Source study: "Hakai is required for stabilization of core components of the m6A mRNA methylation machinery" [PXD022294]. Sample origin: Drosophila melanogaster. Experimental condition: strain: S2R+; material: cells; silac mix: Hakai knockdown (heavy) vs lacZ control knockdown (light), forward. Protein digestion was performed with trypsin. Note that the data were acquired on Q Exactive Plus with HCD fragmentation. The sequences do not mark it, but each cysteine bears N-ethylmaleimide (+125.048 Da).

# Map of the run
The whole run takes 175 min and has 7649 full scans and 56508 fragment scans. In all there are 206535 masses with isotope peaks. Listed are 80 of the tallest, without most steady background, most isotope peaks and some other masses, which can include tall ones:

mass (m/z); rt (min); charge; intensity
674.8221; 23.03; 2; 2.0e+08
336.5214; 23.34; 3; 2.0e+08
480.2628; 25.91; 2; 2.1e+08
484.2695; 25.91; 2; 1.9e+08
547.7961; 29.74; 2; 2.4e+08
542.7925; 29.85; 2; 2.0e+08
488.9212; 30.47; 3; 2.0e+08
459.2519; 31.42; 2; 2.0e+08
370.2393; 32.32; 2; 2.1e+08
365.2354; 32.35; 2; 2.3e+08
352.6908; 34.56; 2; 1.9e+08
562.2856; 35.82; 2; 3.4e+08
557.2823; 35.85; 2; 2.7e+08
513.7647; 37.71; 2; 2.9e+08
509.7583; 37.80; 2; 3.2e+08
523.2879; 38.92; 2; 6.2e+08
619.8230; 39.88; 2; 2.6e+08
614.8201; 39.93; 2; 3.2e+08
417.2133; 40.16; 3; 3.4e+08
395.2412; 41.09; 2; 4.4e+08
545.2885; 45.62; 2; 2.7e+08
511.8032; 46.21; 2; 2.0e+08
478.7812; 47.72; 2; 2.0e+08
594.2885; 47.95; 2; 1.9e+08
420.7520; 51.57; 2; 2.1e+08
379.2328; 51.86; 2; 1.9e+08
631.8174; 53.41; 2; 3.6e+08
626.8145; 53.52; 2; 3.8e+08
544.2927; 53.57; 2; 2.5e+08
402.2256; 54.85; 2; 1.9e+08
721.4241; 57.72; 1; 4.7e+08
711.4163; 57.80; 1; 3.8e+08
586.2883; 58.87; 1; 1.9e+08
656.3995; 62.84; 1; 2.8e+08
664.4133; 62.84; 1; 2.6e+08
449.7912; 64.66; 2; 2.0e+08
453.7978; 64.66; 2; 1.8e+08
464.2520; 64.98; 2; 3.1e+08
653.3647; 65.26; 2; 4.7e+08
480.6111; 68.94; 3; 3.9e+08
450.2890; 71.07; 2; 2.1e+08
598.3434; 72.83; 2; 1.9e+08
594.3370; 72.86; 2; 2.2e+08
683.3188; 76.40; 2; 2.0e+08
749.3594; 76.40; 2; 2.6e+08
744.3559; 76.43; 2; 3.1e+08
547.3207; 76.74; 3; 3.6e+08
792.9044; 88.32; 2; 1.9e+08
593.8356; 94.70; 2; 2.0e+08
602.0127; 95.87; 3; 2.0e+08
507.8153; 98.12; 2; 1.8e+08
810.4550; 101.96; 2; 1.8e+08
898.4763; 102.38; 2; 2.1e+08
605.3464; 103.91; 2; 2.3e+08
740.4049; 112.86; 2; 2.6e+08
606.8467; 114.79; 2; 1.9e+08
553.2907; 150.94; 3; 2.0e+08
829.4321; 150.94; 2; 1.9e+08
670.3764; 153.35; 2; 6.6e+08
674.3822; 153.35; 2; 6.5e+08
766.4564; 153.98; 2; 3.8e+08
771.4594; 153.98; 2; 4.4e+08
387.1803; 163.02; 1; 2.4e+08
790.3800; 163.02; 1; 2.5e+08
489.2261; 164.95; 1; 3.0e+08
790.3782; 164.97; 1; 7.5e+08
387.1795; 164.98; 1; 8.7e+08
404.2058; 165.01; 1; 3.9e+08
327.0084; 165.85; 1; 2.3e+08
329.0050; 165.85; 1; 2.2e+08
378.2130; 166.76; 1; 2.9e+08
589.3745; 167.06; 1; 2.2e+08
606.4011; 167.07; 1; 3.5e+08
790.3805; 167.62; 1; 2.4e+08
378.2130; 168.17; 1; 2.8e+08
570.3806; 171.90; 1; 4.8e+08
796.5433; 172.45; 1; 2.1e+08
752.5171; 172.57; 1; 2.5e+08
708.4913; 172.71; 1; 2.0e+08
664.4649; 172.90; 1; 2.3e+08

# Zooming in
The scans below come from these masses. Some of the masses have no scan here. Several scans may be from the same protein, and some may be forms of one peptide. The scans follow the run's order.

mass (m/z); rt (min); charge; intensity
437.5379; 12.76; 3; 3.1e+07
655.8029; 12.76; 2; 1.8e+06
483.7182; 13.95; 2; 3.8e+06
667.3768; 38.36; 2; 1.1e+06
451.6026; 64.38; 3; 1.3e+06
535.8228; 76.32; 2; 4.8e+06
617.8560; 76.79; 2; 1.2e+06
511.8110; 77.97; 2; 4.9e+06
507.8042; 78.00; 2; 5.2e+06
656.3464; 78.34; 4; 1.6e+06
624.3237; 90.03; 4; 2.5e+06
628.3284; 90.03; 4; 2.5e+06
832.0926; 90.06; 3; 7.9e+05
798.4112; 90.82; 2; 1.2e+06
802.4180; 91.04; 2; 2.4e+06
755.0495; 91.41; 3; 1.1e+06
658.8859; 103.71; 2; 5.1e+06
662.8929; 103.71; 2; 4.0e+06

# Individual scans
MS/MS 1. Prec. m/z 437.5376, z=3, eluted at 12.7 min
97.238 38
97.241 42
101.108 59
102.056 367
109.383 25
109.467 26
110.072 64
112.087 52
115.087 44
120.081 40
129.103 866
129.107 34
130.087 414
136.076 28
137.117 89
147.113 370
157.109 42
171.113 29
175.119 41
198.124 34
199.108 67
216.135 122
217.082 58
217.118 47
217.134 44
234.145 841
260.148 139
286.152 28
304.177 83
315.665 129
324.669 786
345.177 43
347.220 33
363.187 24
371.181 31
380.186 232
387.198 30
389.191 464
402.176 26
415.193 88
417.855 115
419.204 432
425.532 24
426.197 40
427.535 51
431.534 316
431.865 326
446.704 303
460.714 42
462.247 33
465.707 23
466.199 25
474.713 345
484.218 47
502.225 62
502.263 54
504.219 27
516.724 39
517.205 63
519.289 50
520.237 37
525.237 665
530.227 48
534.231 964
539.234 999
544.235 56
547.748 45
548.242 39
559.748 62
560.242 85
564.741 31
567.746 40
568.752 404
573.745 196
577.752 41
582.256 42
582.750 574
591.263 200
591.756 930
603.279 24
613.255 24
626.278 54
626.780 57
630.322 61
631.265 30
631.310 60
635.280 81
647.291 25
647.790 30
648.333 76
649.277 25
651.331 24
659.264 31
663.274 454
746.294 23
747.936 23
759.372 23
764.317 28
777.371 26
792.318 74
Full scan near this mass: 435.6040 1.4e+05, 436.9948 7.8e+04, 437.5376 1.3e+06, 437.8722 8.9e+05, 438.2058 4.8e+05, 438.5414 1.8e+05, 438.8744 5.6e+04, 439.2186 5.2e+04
Fragment ions:
- 147.113: y1
- 234.145: y2
- 363.187: y3
- 519.289: y4
- 260.148: y4 2+
- 648.333: y5
- 324.669: y5 2+
- 777.371: y6
- 389.191: y6 2+
- 446.704: y7 2+
- 504.219: y8 2+
- 577.752: y9 2+
- 304.177: b2
- 419.204: b3
- 534.231: b4
- 663.274: b5
- 792.318: b6
- 474.713: b7 2+
- 539.234: b8 2+
- 582.750: b9 2+
- 129.103: y1-H2O
- 130.087: y1-NH3
- 216.135: y2-H2O
- 217.118: y2-NH3
- 345.177: y3-H2O
- 502.263: y4-NH3
- 630.322: y5-H2O
- 631.310: y5-NH3
- 315.665: y5-H2O 2+
- 380.186: y6-H2O 2+
- 568.752: y9-H2O 2+
- 402.176: b3-NH3
- 517.205: b4-NH3
- 465.707: b7-H2O 2+
- 466.199: b7-NH3 2+
- 530.227: b8-H2O 2+
- 573.745: b9-H2O 2+
- 635.280: a5
- 764.317: a6
- 431.534: prec-H2O 3+
- 431.865: prec-NH3 3+
- 217.082: internal ES
- 286.152: internal ER
- 415.193: internal EER
- 502.225: internal ERES
- 544.235: internal EERE
- 101.108: immonium K
- 102.056: immonium E
- 112.087: immonium R-NH3
- 120.081: immonium F
Potential peptides:
* RFDDEERESK | firm, 99%

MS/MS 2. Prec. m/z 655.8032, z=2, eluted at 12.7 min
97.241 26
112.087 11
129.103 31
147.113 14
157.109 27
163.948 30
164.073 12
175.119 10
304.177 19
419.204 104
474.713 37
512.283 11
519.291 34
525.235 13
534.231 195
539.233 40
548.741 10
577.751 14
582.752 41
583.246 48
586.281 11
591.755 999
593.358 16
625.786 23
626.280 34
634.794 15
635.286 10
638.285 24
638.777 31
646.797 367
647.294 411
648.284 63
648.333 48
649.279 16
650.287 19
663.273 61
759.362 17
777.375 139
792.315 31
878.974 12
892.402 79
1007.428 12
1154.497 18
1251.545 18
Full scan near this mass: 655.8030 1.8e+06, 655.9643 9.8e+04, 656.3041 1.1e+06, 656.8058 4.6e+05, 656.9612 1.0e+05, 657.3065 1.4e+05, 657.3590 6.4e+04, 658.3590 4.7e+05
The same neutral mass as scan 1, at another charge and at about the same time. Shared peaks include that scan's b7 2+, b8 2+, b9 2+, y1, y4, y5, y6 and y9 2+.
Fragment ions:
- 147.113: y1
- 519.291: y4
- 648.333: y5
- 777.375: y6
- 892.402: y7
- 1007.428: y8
- 1154.497: y9
- 577.751: y9 2+
- 304.177: b2
- 419.204: b3
- 534.231: b4
- 663.273: b5
- 792.315: b6
- 474.713: b7 2+
- 539.233: b8 2+
- 582.752: b9 2+
- 129.103: y1-H2O
- 759.362: y6-H2O
- 646.797: prec-H2O 2+
- 647.294: prec-NH3 2+
- 112.087: immonium R-NH3
Potential peptides:
* RFDDEERESK | firm, 99%

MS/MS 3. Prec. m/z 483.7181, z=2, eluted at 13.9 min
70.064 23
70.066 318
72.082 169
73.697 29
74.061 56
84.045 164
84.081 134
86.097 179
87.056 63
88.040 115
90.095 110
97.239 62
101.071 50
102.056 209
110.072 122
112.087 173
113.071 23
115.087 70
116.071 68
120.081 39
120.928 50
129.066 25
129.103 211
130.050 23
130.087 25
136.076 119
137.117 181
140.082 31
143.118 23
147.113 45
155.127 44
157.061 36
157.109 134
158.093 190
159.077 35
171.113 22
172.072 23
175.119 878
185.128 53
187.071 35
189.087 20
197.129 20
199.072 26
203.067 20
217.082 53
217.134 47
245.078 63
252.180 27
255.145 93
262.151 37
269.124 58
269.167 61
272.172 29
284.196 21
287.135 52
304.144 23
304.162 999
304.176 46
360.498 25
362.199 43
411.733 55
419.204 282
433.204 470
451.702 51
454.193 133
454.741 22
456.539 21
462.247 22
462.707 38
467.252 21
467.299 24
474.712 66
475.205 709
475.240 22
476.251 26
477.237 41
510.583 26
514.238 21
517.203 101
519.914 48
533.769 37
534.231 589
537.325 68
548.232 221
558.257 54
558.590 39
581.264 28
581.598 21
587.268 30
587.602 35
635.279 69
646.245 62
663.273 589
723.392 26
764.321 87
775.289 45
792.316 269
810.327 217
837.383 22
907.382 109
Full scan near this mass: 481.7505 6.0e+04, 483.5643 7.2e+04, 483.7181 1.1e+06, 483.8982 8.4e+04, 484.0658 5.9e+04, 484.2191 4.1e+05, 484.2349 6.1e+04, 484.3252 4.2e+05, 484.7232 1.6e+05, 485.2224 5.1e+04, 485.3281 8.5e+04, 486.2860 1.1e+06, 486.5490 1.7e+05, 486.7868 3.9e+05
Relative to scan 1, the neutral mass is about 344.17 Da lighter. The peaks in common include that scan's b2, b3, b4, b5 and b6. Shifted by that mass: scan 1's y4 to 175.119 (y1 here), y5 to 304.162 (y2 here), y6 to 433.204 (y3 here).
Fragment ions:
- 175.119: y1
- 304.162: y2
- 433.204: y3
- 548.232: y4
- 810.327: y6
- 304.176: b2
- 419.204: b3
- 534.231: b4
- 663.273: b5
- 792.316: b6
- 157.109: y1-H2O
- 158.093: y1-NH3
- 287.135: y2-NH3
- 517.203: b4-NH3
- 646.245: b5-NH3
- 775.289: b6-NH3
- 635.279: a5
- 764.321: a6
- 474.712: prec-H2O 2+
- 475.205: prec-NH3 2+
- 217.082: internal DE-CO
- 245.078: internal DE
- 84.045: immonium E-H2O
- 88.040: immonium D
- 102.056: immonium E
- 112.087: immonium R-NH3
- 120.081: immonium F
Potential peptides:
* RFDDEER | firm, 99%

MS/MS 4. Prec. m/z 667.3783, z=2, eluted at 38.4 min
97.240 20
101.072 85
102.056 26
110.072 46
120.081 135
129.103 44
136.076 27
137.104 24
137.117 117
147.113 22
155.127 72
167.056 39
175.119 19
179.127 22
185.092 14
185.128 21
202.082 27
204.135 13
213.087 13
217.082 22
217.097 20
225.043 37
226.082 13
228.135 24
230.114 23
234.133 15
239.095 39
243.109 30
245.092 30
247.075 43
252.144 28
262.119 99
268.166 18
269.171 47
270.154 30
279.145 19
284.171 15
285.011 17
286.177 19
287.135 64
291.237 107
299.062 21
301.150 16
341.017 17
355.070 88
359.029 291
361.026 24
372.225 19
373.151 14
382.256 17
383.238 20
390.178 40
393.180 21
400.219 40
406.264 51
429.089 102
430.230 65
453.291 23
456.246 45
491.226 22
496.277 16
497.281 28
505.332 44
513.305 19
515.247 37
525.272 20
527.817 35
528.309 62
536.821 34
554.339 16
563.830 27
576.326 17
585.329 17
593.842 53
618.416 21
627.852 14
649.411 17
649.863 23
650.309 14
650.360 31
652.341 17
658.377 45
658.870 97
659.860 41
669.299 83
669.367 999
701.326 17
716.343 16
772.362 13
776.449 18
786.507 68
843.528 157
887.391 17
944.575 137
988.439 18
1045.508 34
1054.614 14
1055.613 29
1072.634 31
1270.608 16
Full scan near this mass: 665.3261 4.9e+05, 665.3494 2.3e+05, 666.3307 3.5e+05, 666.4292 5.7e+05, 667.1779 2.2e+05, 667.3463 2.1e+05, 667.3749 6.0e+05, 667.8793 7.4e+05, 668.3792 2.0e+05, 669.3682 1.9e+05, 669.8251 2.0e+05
Fragment ions:
- 155.127: y1
- 291.237: y2
- 406.264: y3
- 505.332: y4
- 618.416: y5
- 786.507: y7
- 843.528: y8
- 944.575: y9
- 1072.634: y10
- 536.821: y10 2+
- 593.842: y11 2+
- 262.119: b2
- 390.178: b3
- 491.226: b4
- 716.343: b7
- 137.117: y1-H2O
- 1054.614: y10-H2O
- 1055.613: y10-NH3
- 527.817: y10-H2O 2+
- 528.309: y10-NH3 2+
- 585.329: y11-NH3 2+
- 245.092: b2-NH3
- 373.151: b3-NH3
- 658.377: prec-H2O 2+
- 287.135: internal QTG
- 496.277: internal PALVD
- 101.072: immonium Q
- 120.081: immonium F
Potential peptides:
* FNQTGPALVDK[Label:13C(6)15N(2)]K[Label:13C(6)15N(2)] | firm, 99%

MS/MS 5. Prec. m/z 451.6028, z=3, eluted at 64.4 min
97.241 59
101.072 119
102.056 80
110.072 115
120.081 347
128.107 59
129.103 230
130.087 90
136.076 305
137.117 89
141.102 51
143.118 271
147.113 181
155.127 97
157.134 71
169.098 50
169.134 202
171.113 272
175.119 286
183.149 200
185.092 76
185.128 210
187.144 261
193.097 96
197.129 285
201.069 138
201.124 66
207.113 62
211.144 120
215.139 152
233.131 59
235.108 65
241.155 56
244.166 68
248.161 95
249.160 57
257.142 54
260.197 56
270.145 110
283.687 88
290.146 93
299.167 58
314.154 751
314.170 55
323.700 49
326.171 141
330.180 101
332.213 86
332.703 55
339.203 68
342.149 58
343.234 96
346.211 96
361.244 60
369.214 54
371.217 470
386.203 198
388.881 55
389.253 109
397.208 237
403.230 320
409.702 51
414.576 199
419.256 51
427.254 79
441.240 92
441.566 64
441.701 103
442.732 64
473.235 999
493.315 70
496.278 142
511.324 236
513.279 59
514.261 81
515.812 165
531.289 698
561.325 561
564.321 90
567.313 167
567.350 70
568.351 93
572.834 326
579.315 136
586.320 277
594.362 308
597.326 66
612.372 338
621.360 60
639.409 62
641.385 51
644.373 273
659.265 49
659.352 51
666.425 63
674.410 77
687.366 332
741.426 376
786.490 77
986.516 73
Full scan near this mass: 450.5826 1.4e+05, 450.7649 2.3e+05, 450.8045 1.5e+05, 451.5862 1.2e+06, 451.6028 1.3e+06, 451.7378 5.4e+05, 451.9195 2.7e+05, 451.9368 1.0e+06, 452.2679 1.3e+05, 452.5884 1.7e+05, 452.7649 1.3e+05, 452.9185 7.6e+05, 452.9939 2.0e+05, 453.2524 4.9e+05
Fragment ions:
- 175.119: y1
- 290.146: y2
- 403.230: y3
- 531.289: y4
- 644.373: y5
- 741.426: y6
- 371.217: y6 2+
- 343.234: b3
- 511.324: b5
- 612.372: b6
- 386.203: y3-NH3
- 513.279: y4-H2O
- 514.261: y4-NH3
- 257.142: y4-H2O 2+
- 493.315: b5-H2O
- 594.362: b6-H2O
- 346.211: b7-H2O 2+
- 270.145: internal TPA
- 339.203: internal PLQ
- 567.313: internal PLQID
- 101.072: immonium Q
Potential peptides:
* KLTPATPLQIDR | firm, 99%

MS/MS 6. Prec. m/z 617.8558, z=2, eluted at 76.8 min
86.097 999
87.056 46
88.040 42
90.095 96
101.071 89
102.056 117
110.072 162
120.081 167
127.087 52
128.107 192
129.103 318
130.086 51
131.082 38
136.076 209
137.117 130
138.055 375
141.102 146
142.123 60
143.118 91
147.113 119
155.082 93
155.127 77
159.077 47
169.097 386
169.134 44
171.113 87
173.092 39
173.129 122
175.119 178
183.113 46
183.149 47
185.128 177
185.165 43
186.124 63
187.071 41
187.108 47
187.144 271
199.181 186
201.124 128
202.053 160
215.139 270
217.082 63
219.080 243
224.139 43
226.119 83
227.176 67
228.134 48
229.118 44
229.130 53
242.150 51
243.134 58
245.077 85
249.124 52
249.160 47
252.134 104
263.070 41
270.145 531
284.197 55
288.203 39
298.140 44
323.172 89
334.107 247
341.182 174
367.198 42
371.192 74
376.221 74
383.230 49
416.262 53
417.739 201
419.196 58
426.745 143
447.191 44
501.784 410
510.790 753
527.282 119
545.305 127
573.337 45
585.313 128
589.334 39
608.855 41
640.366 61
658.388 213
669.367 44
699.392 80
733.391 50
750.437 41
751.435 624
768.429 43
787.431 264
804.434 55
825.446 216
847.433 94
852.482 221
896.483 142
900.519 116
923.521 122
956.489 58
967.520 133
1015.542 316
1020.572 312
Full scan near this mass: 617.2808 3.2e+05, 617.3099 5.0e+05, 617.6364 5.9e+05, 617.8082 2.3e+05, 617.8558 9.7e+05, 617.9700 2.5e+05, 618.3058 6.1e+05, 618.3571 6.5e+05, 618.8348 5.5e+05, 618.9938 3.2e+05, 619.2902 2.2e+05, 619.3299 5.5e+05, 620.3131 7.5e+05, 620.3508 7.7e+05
Fragment ions:
- 185.128: y1
- 751.435: y6
- 376.221: y6 2+
- 852.482: y7
- 426.745: y7 2+
- 923.521: y8
- 1020.572: y9
- 510.790: y9 2+
- 215.139: b2
- 383.230: b4
- 417.739: y7-H2O 2+
- 501.784: y9-H2O 2+
- 187.144: a2
- 284.197: a3
- 608.855: prec-H2O 2+
- 252.134: internal TPA-H2O
- 270.145: internal TPA
- 367.198: internal PATP
- 371.192: internal TPAT
- 86.097: immonium L/I
- 88.040: immonium D
- 101.071: immonium Q
Potential peptides:
* LTPATPLQIDR[Label:13C(6)15N(4)] | firm, 98%

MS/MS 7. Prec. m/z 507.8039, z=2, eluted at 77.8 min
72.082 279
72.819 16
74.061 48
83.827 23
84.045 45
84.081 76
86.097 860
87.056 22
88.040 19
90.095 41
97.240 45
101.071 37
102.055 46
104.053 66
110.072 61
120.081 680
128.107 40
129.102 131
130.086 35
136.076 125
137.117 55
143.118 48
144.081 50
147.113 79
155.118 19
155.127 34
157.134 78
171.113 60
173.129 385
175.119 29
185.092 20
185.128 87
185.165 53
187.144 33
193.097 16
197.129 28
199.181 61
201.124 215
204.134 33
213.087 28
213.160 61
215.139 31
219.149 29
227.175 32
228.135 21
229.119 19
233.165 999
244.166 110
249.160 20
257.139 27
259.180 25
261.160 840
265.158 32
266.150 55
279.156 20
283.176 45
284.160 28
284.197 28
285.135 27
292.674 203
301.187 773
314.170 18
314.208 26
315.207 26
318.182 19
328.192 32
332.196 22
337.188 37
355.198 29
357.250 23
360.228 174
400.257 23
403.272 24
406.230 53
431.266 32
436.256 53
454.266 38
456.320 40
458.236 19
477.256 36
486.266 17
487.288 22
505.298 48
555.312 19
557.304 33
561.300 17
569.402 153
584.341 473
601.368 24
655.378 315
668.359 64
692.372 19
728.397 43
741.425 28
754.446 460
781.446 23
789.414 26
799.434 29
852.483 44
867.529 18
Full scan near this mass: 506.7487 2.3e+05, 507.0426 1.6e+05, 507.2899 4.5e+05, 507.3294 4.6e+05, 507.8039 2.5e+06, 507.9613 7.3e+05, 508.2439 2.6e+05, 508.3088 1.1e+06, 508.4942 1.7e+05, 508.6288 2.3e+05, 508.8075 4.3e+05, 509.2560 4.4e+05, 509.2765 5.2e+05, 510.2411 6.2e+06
Fragment ions:
- 147.113: y1
- 204.134: y2
- 301.187: y3
- 400.257: y4
- 487.288: y5
- 584.341: y6
- 292.674: y6 2+
- 655.378: y7
- 328.192: y7 2+
- 754.446: y8
- 867.529: y9
- 261.160: b2
- 360.228: b3
- 431.266: b4
- 129.102: y1-H2O
- 130.086: y1-NH3
- 283.176: y3-H2O
- 284.160: y3-NH3
- 233.165: a2
- 403.272: a4
- 143.118: internal VA-CO
- 171.113: internal VA
- 185.092: internal PS
- 185.165: internal LV-CO
- 197.129: internal VP
- 213.160: internal LV
- 284.197: internal LVA
- 355.198: internal VAPS
- 72.082: immonium V
- 84.081: immonium K-NH3
- 86.097: immonium L/I
- 120.081: immonium F
Potential peptides:
* FLVAPSVPGK | firm, 99%
Further peaks fit a co-eluting peptide: TKNNVLALYVTSAK (3+), giving y4 406.230, b4 458.236, y5 505.298, b5 557.304, y6 668.359, b7 741.425, y7 781.446, y8 852.483

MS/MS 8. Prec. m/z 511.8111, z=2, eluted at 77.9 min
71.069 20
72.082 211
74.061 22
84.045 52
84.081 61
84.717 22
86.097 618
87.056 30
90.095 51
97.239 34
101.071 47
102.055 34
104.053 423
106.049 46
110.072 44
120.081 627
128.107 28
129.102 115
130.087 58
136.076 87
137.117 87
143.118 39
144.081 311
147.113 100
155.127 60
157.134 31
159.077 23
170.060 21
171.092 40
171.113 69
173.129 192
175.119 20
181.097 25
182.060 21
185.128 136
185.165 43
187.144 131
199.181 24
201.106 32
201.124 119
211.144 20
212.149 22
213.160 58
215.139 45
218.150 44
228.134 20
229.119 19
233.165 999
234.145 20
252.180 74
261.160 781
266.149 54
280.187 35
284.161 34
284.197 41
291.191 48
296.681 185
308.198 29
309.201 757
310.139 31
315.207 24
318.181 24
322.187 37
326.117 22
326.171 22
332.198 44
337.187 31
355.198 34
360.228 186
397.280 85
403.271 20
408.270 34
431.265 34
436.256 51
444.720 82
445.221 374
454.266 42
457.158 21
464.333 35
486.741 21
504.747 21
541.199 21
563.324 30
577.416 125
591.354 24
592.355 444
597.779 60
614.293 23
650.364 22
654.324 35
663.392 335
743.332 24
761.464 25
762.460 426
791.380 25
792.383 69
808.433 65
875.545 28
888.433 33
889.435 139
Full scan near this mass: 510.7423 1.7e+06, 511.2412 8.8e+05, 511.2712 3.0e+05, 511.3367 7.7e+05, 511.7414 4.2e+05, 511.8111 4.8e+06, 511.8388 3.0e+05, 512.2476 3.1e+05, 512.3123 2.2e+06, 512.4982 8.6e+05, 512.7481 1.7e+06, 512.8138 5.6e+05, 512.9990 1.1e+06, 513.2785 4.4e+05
Relative to scan 7, the neutral mass is about 8.01 Da heavier. Shared peaks include scan 7's b2, b3 and b4. Moved by the same mass: scan 7's y1 to 155.127, y2 to 212.149, y3 to 309.201, y4 to 408.270, y6 to 592.355.
Fragment ions:
- 155.127: y1
- 212.149: y2
- 309.201: y3
- 408.270: y4
- 592.355: y6
- 296.681: y6 2+
- 663.392: y7
- 332.198: y7 2+
- 762.460: y8
- 875.545: y9
- 261.160: b2
- 360.228: b3
- 431.265: b4
- 137.117: y1-H2O
- 291.191: y3-H2O
- 233.165: a2
- 403.271: a4
- 143.118: internal VA-CO
- 171.113: internal VA
- 185.165: internal LV-CO
- 213.160: internal LV
- 266.149: internal PSV-H2O
- 284.161: internal PSV
- 284.197: internal LVA
- 355.198: internal VAPS
- 72.082: immonium V
- 86.097: immonium L/I
- 120.081: immonium F
Potential peptides:
* FLVAPSVPGK[Label:13C(6)15N(2)] | firm, 99%

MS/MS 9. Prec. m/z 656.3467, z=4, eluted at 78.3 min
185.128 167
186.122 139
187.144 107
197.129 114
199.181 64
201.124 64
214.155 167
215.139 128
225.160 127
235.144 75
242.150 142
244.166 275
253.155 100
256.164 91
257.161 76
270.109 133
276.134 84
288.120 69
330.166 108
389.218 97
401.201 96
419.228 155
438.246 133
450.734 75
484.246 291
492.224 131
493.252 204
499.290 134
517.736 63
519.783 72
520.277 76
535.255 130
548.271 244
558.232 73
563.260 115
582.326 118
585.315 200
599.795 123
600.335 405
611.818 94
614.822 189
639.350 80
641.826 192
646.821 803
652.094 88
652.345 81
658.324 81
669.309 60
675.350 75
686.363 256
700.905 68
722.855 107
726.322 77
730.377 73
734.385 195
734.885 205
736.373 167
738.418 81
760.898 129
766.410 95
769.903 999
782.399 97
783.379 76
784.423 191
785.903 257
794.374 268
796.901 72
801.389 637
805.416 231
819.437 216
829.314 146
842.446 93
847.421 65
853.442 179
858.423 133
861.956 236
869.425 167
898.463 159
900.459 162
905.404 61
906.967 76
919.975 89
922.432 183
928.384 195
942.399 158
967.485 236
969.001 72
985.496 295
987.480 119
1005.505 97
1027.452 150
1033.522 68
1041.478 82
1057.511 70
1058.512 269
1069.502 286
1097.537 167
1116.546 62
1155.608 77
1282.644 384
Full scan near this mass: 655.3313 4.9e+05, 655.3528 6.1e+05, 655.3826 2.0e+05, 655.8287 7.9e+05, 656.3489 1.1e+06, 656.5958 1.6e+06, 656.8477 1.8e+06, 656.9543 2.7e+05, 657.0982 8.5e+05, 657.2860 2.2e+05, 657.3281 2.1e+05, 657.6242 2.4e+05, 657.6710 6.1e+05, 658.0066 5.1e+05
Fragment ions:
- 244.166: y2
- 438.246: y4
- 585.315: y5
- 686.363: y6
- 801.389: y7
- 401.201: y7 2+
- 900.459: y8
- 450.734: y8 2+
- 1282.644: y12
- 641.826: y12 2+
- 734.385: y14 2+
- 769.903: y15 2+
- 819.437: y16 2+
- 919.975: y18 2+
- 257.161: b3
- 499.290: b5
- 600.335: b6
- 784.423: b8
- 898.463: b9
- 985.496: b10
- 493.252: b10 2+
- 1155.608: b12
- 805.416: b17 2+
- 861.956: b18 2+
- 969.001: b20 2+
- 783.379: y7-H2O
- 760.898: y15-H2O 2+
- 582.326: b6-H2O
- 766.410: b8-H2O
- 967.485: b10-H2O
- 484.246: b10-H2O 2+
- 796.901: b17-NH3 2+
- 853.442: b18-NH3 2+
- 652.094: prec-NH3 4+
- 186.122: internal GK
- 242.150: internal AGL
- 270.109: internal PGD
- 652.345: prec-NH3 4+ 13C
- 734.885: y14 2+ 13C
Potential peptides:
* KAGLETPSNSVAGKPGDIVDTFGHPK | firm, 99%

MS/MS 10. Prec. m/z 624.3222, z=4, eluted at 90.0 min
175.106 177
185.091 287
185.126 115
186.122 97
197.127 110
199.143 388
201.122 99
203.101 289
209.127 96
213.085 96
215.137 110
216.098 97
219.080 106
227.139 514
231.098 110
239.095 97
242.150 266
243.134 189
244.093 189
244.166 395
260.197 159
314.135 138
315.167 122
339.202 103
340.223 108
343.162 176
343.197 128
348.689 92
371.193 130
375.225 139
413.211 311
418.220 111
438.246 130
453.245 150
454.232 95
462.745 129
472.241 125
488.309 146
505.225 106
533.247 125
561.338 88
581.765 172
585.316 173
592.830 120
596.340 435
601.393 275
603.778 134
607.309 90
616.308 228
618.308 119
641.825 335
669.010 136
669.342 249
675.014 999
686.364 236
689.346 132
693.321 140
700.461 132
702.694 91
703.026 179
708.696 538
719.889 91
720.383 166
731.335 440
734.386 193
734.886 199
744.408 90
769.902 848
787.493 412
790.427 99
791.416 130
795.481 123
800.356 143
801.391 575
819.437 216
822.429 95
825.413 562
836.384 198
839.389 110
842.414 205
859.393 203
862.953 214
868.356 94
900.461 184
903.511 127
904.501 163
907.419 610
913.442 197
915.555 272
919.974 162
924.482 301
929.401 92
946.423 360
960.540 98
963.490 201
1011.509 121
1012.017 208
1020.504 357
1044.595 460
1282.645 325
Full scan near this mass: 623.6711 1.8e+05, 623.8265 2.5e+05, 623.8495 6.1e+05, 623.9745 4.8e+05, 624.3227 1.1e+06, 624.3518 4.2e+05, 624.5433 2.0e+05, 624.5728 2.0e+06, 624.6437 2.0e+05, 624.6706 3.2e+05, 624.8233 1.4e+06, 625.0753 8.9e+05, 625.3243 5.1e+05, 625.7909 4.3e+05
Relative to scan 9, this peptide measures about 128.10 Da lighter. Recurring here: scan 9's y7, y8, y12, y12 2+, y14 2+, y15 2+, y16 2+ and y18 2+. Shifted by that mass: that scan's b5 to 371.193 (b4 here), b6 to 472.241 (b5 here).
Fragment ions:
- 244.166: y2
- 438.246: y4
- 585.316: y5
- 686.364: y6
- 801.391: y7
- 900.461: y8
- 1282.645: y12
- 641.825: y12 2+
- 734.386: y14 2+
- 769.902: y15 2+
- 819.437: y16 2+
- 862.953: y17 2+
- 919.974: y18 2+
- 963.490: y19 2+
- 1012.017: y20 2+
- 675.014: y20 3+
- 708.696: y21 3+
- 242.150: b3
- 371.193: b4
- 472.241: b5
- 227.139: y2-NH3
- 669.342: y6-NH3
- 454.232: b5-H2O
- 839.389: b9-H2O
- 1020.504: b21-NH3 2+
- 343.197: a4
- 315.167: internal SVAG
- 734.886: y14 2+ 13C
Potential peptides:
* AGLETPSNSVAGKPGDIVDTFGHPK | firm, 99%

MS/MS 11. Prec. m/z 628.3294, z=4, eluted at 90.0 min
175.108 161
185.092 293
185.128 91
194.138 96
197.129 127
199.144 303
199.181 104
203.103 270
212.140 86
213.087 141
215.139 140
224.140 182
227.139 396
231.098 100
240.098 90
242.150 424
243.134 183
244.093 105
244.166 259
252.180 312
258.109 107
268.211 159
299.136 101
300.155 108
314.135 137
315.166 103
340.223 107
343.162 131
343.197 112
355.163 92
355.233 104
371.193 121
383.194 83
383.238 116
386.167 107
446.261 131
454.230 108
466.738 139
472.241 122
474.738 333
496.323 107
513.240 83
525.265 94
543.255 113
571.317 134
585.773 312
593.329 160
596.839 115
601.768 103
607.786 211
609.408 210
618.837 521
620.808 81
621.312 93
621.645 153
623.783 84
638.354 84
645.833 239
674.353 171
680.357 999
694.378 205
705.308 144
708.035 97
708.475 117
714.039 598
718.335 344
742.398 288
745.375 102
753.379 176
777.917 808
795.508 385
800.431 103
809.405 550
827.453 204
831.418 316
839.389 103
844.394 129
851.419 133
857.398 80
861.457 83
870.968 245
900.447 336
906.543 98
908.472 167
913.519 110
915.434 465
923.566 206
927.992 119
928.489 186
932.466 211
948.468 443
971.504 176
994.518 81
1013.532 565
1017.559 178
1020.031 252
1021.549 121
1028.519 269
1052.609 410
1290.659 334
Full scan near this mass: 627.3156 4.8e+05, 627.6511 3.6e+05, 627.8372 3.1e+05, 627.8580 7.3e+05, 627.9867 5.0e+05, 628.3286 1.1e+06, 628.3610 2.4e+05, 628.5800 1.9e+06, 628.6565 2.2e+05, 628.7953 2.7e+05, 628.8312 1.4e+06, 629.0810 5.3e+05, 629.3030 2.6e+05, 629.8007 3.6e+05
Against scan 10, this peptide measures about 16.03 Da heavier. Shared peaks include scan 10's b3, b4 and b5. Moved by the same mass, divided by the ion's charge: scan 10's y14 2+ to 742.398, y15 2+ to 777.917, y16 2+ to 827.453, y17 2+ to 870.968, y18 2+ to 927.992.
Fragment ions:
- 252.180: y2
- 446.261: y4
- 593.329: y5
- 694.378: y6
- 809.405: y7
- 908.472: y8
- 1021.549: y9
- 1290.659: y12
- 645.833: y12 2+
- 742.398: y14 2+
- 777.917: y15 2+
- 827.453: y16 2+
- 870.968: y17 2+
- 927.992: y18 2+
- 971.504: y19 2+
- 1020.031: y20 2+
- 680.357: y20 3+
- 714.039: y21 3+
- 242.150: b3
- 371.193: b4
- 472.241: b5
- 857.398: b9
- 745.375: b16 2+
- 224.140: b3-H2O
- 454.230: b5-H2O
- 839.389: b9-H2O
- 900.447: b19-NH3 2+
- 343.197: a4
- 299.136: internal PSN
- 300.155: internal GLE
- 315.166: internal SVAG
- 383.194: internal PGDI
- 386.167: internal PSNS
- 928.489: y18 2+ 13C
Potential peptides:
* AGLETPSNSVAGK[Label:13C(6)15N(2)]PGDIVDTFGHPK[Label:13C(6)15N(2)] | firm, 99%

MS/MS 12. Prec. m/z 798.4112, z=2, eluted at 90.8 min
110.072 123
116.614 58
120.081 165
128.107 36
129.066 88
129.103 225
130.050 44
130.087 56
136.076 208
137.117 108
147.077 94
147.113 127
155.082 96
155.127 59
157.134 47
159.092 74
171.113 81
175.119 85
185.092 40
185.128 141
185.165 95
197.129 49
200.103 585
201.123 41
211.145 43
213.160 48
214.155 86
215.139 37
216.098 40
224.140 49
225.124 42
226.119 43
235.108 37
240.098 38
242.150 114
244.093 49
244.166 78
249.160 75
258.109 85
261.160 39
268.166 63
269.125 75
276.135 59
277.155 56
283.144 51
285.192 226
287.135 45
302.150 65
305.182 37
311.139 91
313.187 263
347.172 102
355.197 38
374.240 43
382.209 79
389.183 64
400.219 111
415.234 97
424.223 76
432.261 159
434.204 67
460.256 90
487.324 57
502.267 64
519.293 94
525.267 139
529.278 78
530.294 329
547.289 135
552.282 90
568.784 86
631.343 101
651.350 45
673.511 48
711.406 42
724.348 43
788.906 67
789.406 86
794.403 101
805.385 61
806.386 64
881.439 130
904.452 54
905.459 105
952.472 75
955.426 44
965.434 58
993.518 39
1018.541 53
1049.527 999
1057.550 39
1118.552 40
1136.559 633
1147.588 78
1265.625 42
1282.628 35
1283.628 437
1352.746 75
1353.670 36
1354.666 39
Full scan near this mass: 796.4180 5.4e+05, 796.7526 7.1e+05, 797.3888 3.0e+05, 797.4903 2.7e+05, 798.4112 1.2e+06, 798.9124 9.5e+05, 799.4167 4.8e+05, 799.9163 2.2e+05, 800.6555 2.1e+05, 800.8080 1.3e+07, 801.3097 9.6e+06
Fragment ions:
- 147.113: y1
- 305.182: y3
- 530.294: y5
- 631.343: y6
- 794.403: y7
- 881.439: y8
- 952.472: y9
- 1049.527: y10
- 525.267: y10 2+
- 1136.559: y11
- 568.784: y11 2+
- 1283.628: y12
- 129.066: b2
- 200.103: b3
- 313.187: b4
- 460.256: b5
- 547.289: b6
- 129.103: y1-H2O
- 130.087: y1-NH3
- 201.123: y2-NH3
- 415.234: y4-H2O
- 1118.552: y11-H2O
- 1265.625: y12-H2O
- 529.278: b6-H2O
- 285.192: a4
- 432.261: a5
- 519.293: a6
- 789.406: prec-H2O 2+
- 157.134: internal AL-CO
- 185.092: internal SP
- 185.128: internal AL
- 216.098: internal QS
- 226.119: internal PQ
- 235.108: internal FS
- 261.160: internal LF
- 269.125: internal QSA-H2O
- 287.135: internal QSA
- 120.081: immonium F
- 136.076: immonium Y
Potential peptides:
* GAALFSPASYTPQSAK | firm, 99%

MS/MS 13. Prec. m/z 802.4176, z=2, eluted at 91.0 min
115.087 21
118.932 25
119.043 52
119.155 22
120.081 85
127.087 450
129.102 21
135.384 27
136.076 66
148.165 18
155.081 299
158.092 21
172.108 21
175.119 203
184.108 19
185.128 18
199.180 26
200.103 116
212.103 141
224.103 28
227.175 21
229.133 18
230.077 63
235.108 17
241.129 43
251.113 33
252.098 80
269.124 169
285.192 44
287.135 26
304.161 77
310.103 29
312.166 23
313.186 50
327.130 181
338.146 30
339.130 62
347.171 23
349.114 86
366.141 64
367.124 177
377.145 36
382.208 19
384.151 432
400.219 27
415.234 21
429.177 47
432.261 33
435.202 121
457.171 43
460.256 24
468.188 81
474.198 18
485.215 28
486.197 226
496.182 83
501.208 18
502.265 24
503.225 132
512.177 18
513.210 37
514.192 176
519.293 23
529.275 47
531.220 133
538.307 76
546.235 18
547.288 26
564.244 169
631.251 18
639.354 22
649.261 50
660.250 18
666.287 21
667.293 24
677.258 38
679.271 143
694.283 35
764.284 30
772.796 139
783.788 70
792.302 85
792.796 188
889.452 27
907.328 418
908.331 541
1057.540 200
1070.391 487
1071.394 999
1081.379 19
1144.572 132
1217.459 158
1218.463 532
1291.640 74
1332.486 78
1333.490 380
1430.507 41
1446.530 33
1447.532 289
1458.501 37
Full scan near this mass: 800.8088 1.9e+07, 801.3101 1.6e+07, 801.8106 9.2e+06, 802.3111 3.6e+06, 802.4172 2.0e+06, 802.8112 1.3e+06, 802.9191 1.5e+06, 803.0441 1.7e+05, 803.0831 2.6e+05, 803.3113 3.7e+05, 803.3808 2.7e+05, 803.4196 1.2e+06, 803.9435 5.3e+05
Compared with scan 12, this peptide measures about 8.01 Da heavier. The peaks in common include that scan's b3, b4, b5 and b6. Moved by the same mass, divided by the ion's charge: that scan's y5 to 538.307, y6 to 639.354, y8 to 889.452, y10 to 1057.540, y10 2+ to 529.275.
Fragment ions:
- 538.307: y5
- 639.354: y6
- 889.452: y8
- 1057.540: y10
- 529.275: y10 2+
- 1144.572: y11
- 200.103: b3
- 313.186: b4
- 460.256: b5
- 547.288: b6
- 1291.640: b13
- 172.108: a3
- 285.192: a4
- 432.261: a5
- 519.293: a6
- 120.081: immonium F
- 136.076: immonium Y
Potential peptides:
* GAALFSPASYTPQSAK[Label:13C(6)15N(2)] | tentative, 60%

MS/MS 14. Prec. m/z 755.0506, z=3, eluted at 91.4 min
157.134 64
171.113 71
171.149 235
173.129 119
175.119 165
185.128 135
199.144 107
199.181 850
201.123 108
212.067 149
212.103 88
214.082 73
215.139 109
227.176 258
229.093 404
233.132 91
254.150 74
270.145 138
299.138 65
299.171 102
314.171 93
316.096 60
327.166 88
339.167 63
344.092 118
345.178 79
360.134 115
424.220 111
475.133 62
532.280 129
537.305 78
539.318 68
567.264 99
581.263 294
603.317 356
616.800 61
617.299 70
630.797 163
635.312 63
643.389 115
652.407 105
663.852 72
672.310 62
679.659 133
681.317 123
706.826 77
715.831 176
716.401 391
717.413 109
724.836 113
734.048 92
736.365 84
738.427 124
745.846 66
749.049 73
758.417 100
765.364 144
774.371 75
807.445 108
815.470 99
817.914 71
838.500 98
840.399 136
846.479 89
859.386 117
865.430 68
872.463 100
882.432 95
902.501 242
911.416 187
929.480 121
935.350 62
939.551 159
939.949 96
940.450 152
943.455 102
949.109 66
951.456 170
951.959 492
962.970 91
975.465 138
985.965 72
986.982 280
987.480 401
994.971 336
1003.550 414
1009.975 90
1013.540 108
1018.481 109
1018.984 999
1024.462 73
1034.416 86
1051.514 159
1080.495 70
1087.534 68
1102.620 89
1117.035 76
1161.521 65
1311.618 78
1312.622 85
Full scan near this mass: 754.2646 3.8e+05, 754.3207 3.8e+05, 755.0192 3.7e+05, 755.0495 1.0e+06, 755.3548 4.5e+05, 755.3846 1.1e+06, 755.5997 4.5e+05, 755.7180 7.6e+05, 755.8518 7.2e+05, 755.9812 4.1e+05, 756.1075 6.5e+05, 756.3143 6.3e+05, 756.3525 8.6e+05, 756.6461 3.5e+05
Fragment ions: none
Potential peptides: no confident match

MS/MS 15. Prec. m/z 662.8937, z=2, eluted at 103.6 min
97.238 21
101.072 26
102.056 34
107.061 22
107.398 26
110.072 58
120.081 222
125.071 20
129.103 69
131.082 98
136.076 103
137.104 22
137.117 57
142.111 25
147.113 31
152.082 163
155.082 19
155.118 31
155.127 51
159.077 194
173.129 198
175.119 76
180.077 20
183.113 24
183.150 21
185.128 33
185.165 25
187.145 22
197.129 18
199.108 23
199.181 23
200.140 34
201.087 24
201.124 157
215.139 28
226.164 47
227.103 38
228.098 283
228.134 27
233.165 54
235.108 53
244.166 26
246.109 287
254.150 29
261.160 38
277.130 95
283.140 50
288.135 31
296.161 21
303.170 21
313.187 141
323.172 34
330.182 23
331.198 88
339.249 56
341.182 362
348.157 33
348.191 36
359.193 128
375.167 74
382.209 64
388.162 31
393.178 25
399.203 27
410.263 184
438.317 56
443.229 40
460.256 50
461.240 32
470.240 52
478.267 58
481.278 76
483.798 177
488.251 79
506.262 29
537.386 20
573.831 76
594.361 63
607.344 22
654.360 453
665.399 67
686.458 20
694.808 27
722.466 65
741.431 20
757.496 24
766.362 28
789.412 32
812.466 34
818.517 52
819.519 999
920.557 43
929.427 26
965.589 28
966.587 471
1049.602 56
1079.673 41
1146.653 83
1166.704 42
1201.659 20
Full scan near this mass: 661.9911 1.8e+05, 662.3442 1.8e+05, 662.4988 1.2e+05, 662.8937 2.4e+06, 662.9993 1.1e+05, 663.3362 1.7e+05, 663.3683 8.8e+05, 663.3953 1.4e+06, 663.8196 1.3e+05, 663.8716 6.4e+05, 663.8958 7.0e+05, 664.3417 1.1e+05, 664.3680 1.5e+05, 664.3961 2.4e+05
Fragment ions:
- 155.127: y1
- 226.164: y2
- 339.249: y3
- 438.317: y4
- 537.386: y5
- 722.466: y7
- 819.519: y8
- 410.263: y8 2+
- 966.587: y9
- 483.798: y9 2+
- 1079.673: y10
- 1166.704: y11
- 159.077: b2
- 246.109: b3
- 359.193: b4
- 506.262: b5
- 137.117: y1-H2O
- 228.098: b3-H2O
- 341.182: b4-H2O
- 488.251: b5-H2O
- 131.082: a2
- 331.198: a4
- 478.267: a5
- 155.082: internal PG
- 173.129: internal SI-CO
- 183.113: internal SI-H2O
- 185.128: internal LA
- 200.140: internal QV-CO
- 201.124: internal SI
- 228.134: internal QV
- 233.165: internal IF-CO
- 261.160: internal IF
- 283.140: internal PGQ
- 330.182: internal SIF-H2O
- 348.191: internal SIF
- 382.209: internal PGQV
- 481.278: internal PGQVV
- 594.361: internal PGQVVL
- 101.072: immonium Q
- 120.081: immonium F
Potential peptides:
* SASIFPGQVVLAK[Label:13C(6)15N(2)] | firm, 99%

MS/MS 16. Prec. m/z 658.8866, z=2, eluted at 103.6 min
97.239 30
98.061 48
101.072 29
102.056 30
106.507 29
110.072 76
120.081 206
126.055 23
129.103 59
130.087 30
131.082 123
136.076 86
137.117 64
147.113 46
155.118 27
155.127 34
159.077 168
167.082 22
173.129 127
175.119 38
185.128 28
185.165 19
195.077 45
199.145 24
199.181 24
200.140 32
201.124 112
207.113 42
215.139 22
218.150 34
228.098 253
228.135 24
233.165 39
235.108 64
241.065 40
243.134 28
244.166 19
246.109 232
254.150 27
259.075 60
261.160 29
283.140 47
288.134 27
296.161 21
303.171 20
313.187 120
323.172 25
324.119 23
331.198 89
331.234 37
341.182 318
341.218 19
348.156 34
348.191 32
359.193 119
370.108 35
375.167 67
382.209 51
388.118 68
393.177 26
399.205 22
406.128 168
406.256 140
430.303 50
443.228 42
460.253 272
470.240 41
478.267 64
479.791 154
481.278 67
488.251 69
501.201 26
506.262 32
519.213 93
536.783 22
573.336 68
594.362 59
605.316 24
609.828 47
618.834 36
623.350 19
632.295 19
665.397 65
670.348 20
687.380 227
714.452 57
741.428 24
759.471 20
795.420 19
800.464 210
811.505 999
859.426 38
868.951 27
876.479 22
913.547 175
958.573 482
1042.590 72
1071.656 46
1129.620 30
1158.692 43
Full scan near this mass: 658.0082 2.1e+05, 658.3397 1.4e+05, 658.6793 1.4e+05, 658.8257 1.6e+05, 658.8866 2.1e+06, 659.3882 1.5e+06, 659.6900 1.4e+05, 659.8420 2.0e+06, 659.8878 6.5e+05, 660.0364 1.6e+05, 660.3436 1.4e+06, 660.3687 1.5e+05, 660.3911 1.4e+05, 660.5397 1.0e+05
Against scan 15, the neutral mass is about 8.01 Da lighter. The peaks in common include scan 15's b2, b3, b4 and b5. Moved by the same mass: that scan's y1 to 147.113, y2 to 218.150, y3 to 331.234, y4 to 430.303, y7 to 714.452.
Fragment ions:
- 147.113: y1
- 218.150: y2
- 331.234: y3
- 430.303: y4
- 714.452: y7
- 811.505: y8
- 406.256: y8 2+
- 958.573: y9
- 479.791: y9 2+
- 1071.656: y10
- 1158.692: y11
- 159.077: b2
- 246.109: b3
- 359.193: b4
- 506.262: b5
- 129.103: y1-H2O
- 130.087: y1-NH3
- 200.140: y2-H2O
- 201.124: y2-NH3
- 228.098: b3-H2O
- 341.182: b4-H2O
- 488.251: b5-H2O
- 131.082: a2
- 331.198: a4
- 478.267: a5
- 185.128: internal LA
- 199.145: internal VV
- 228.135: internal QV
- 233.165: internal IF-CO
- 261.160: internal IF
- 283.140: internal PGQ
- 348.191: internal SIF
- 382.209: internal PGQV
- 481.278: internal PGQVV
- 594.362: internal PGQVVL
- 101.072: immonium Q
- 120.081: immonium F
Potential peptides:
* SASIFPGQVVLAK | firm, 99%

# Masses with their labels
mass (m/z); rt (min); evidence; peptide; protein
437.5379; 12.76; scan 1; RFDDEERESK; Vha68-2
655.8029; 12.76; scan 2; RFDDEERESK; Vha68-2
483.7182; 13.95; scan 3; RFDDEER; Vha68-2
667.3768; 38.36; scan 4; FNQTGPALVDK[Label:13C(6)15N(2)]K[Label:13C(6)15N(2)]; PolA2
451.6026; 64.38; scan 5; KLTPATPLQIDR; PolA2
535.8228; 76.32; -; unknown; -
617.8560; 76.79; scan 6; LTPATPLQIDR[Label:13C(6)15N(4)]; PolA2
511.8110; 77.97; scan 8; FLVAPSVPGK[Label:13C(6)15N(2)]; PolA2
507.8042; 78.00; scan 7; FLVAPSVPGK; PolA2
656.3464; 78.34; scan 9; KAGLETPSNSVAGKPGDIVDTFGHPK; PolA2
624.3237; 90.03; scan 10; AGLETPSNSVAGKPGDIVDTFGHPK; PolA2
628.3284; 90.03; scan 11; AGLETPSNSVAGK[Label:13C(6)15N(2)]PGDIVDTFGHPK[Label:13C(6)15N(2)]; PolA2
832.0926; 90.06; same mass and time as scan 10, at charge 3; AGLETPSNSVAGKPGDIVDTFGHPK; PolA2
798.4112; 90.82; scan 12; GAALFSPASYTPQSAK; PolA2
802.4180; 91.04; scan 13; GAALFSPASYTPQSAK[Label:13C(6)15N(2)] (uncertain); PolA2, if the peptide is right
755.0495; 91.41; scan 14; unknown; -
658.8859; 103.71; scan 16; SASIFPGQVVLAK; PolA2
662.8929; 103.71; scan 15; SASIFPGQVVLAK[Label:13C(6)15N(2)]; PolA2

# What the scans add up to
- Scans 1, 2 and 3: 2 peptides of V-type proton ATPase catalytic subunit A isoform 2 (Vha68-2, Q27331). These scans cover residues 6-15 of its 614 residues.
- Scans 4, 5, 6, 7, 8, 9, 10, 11, 12, 15 and 16: 8 peptides of DNA polymerase alpha subunit B (PolA2, Q9VB62). These scans cover residues 142-157, 159-184, 235-246, 316-328, 347-358 and 585-594 of its 609 residues. Scan 13 may belong here too.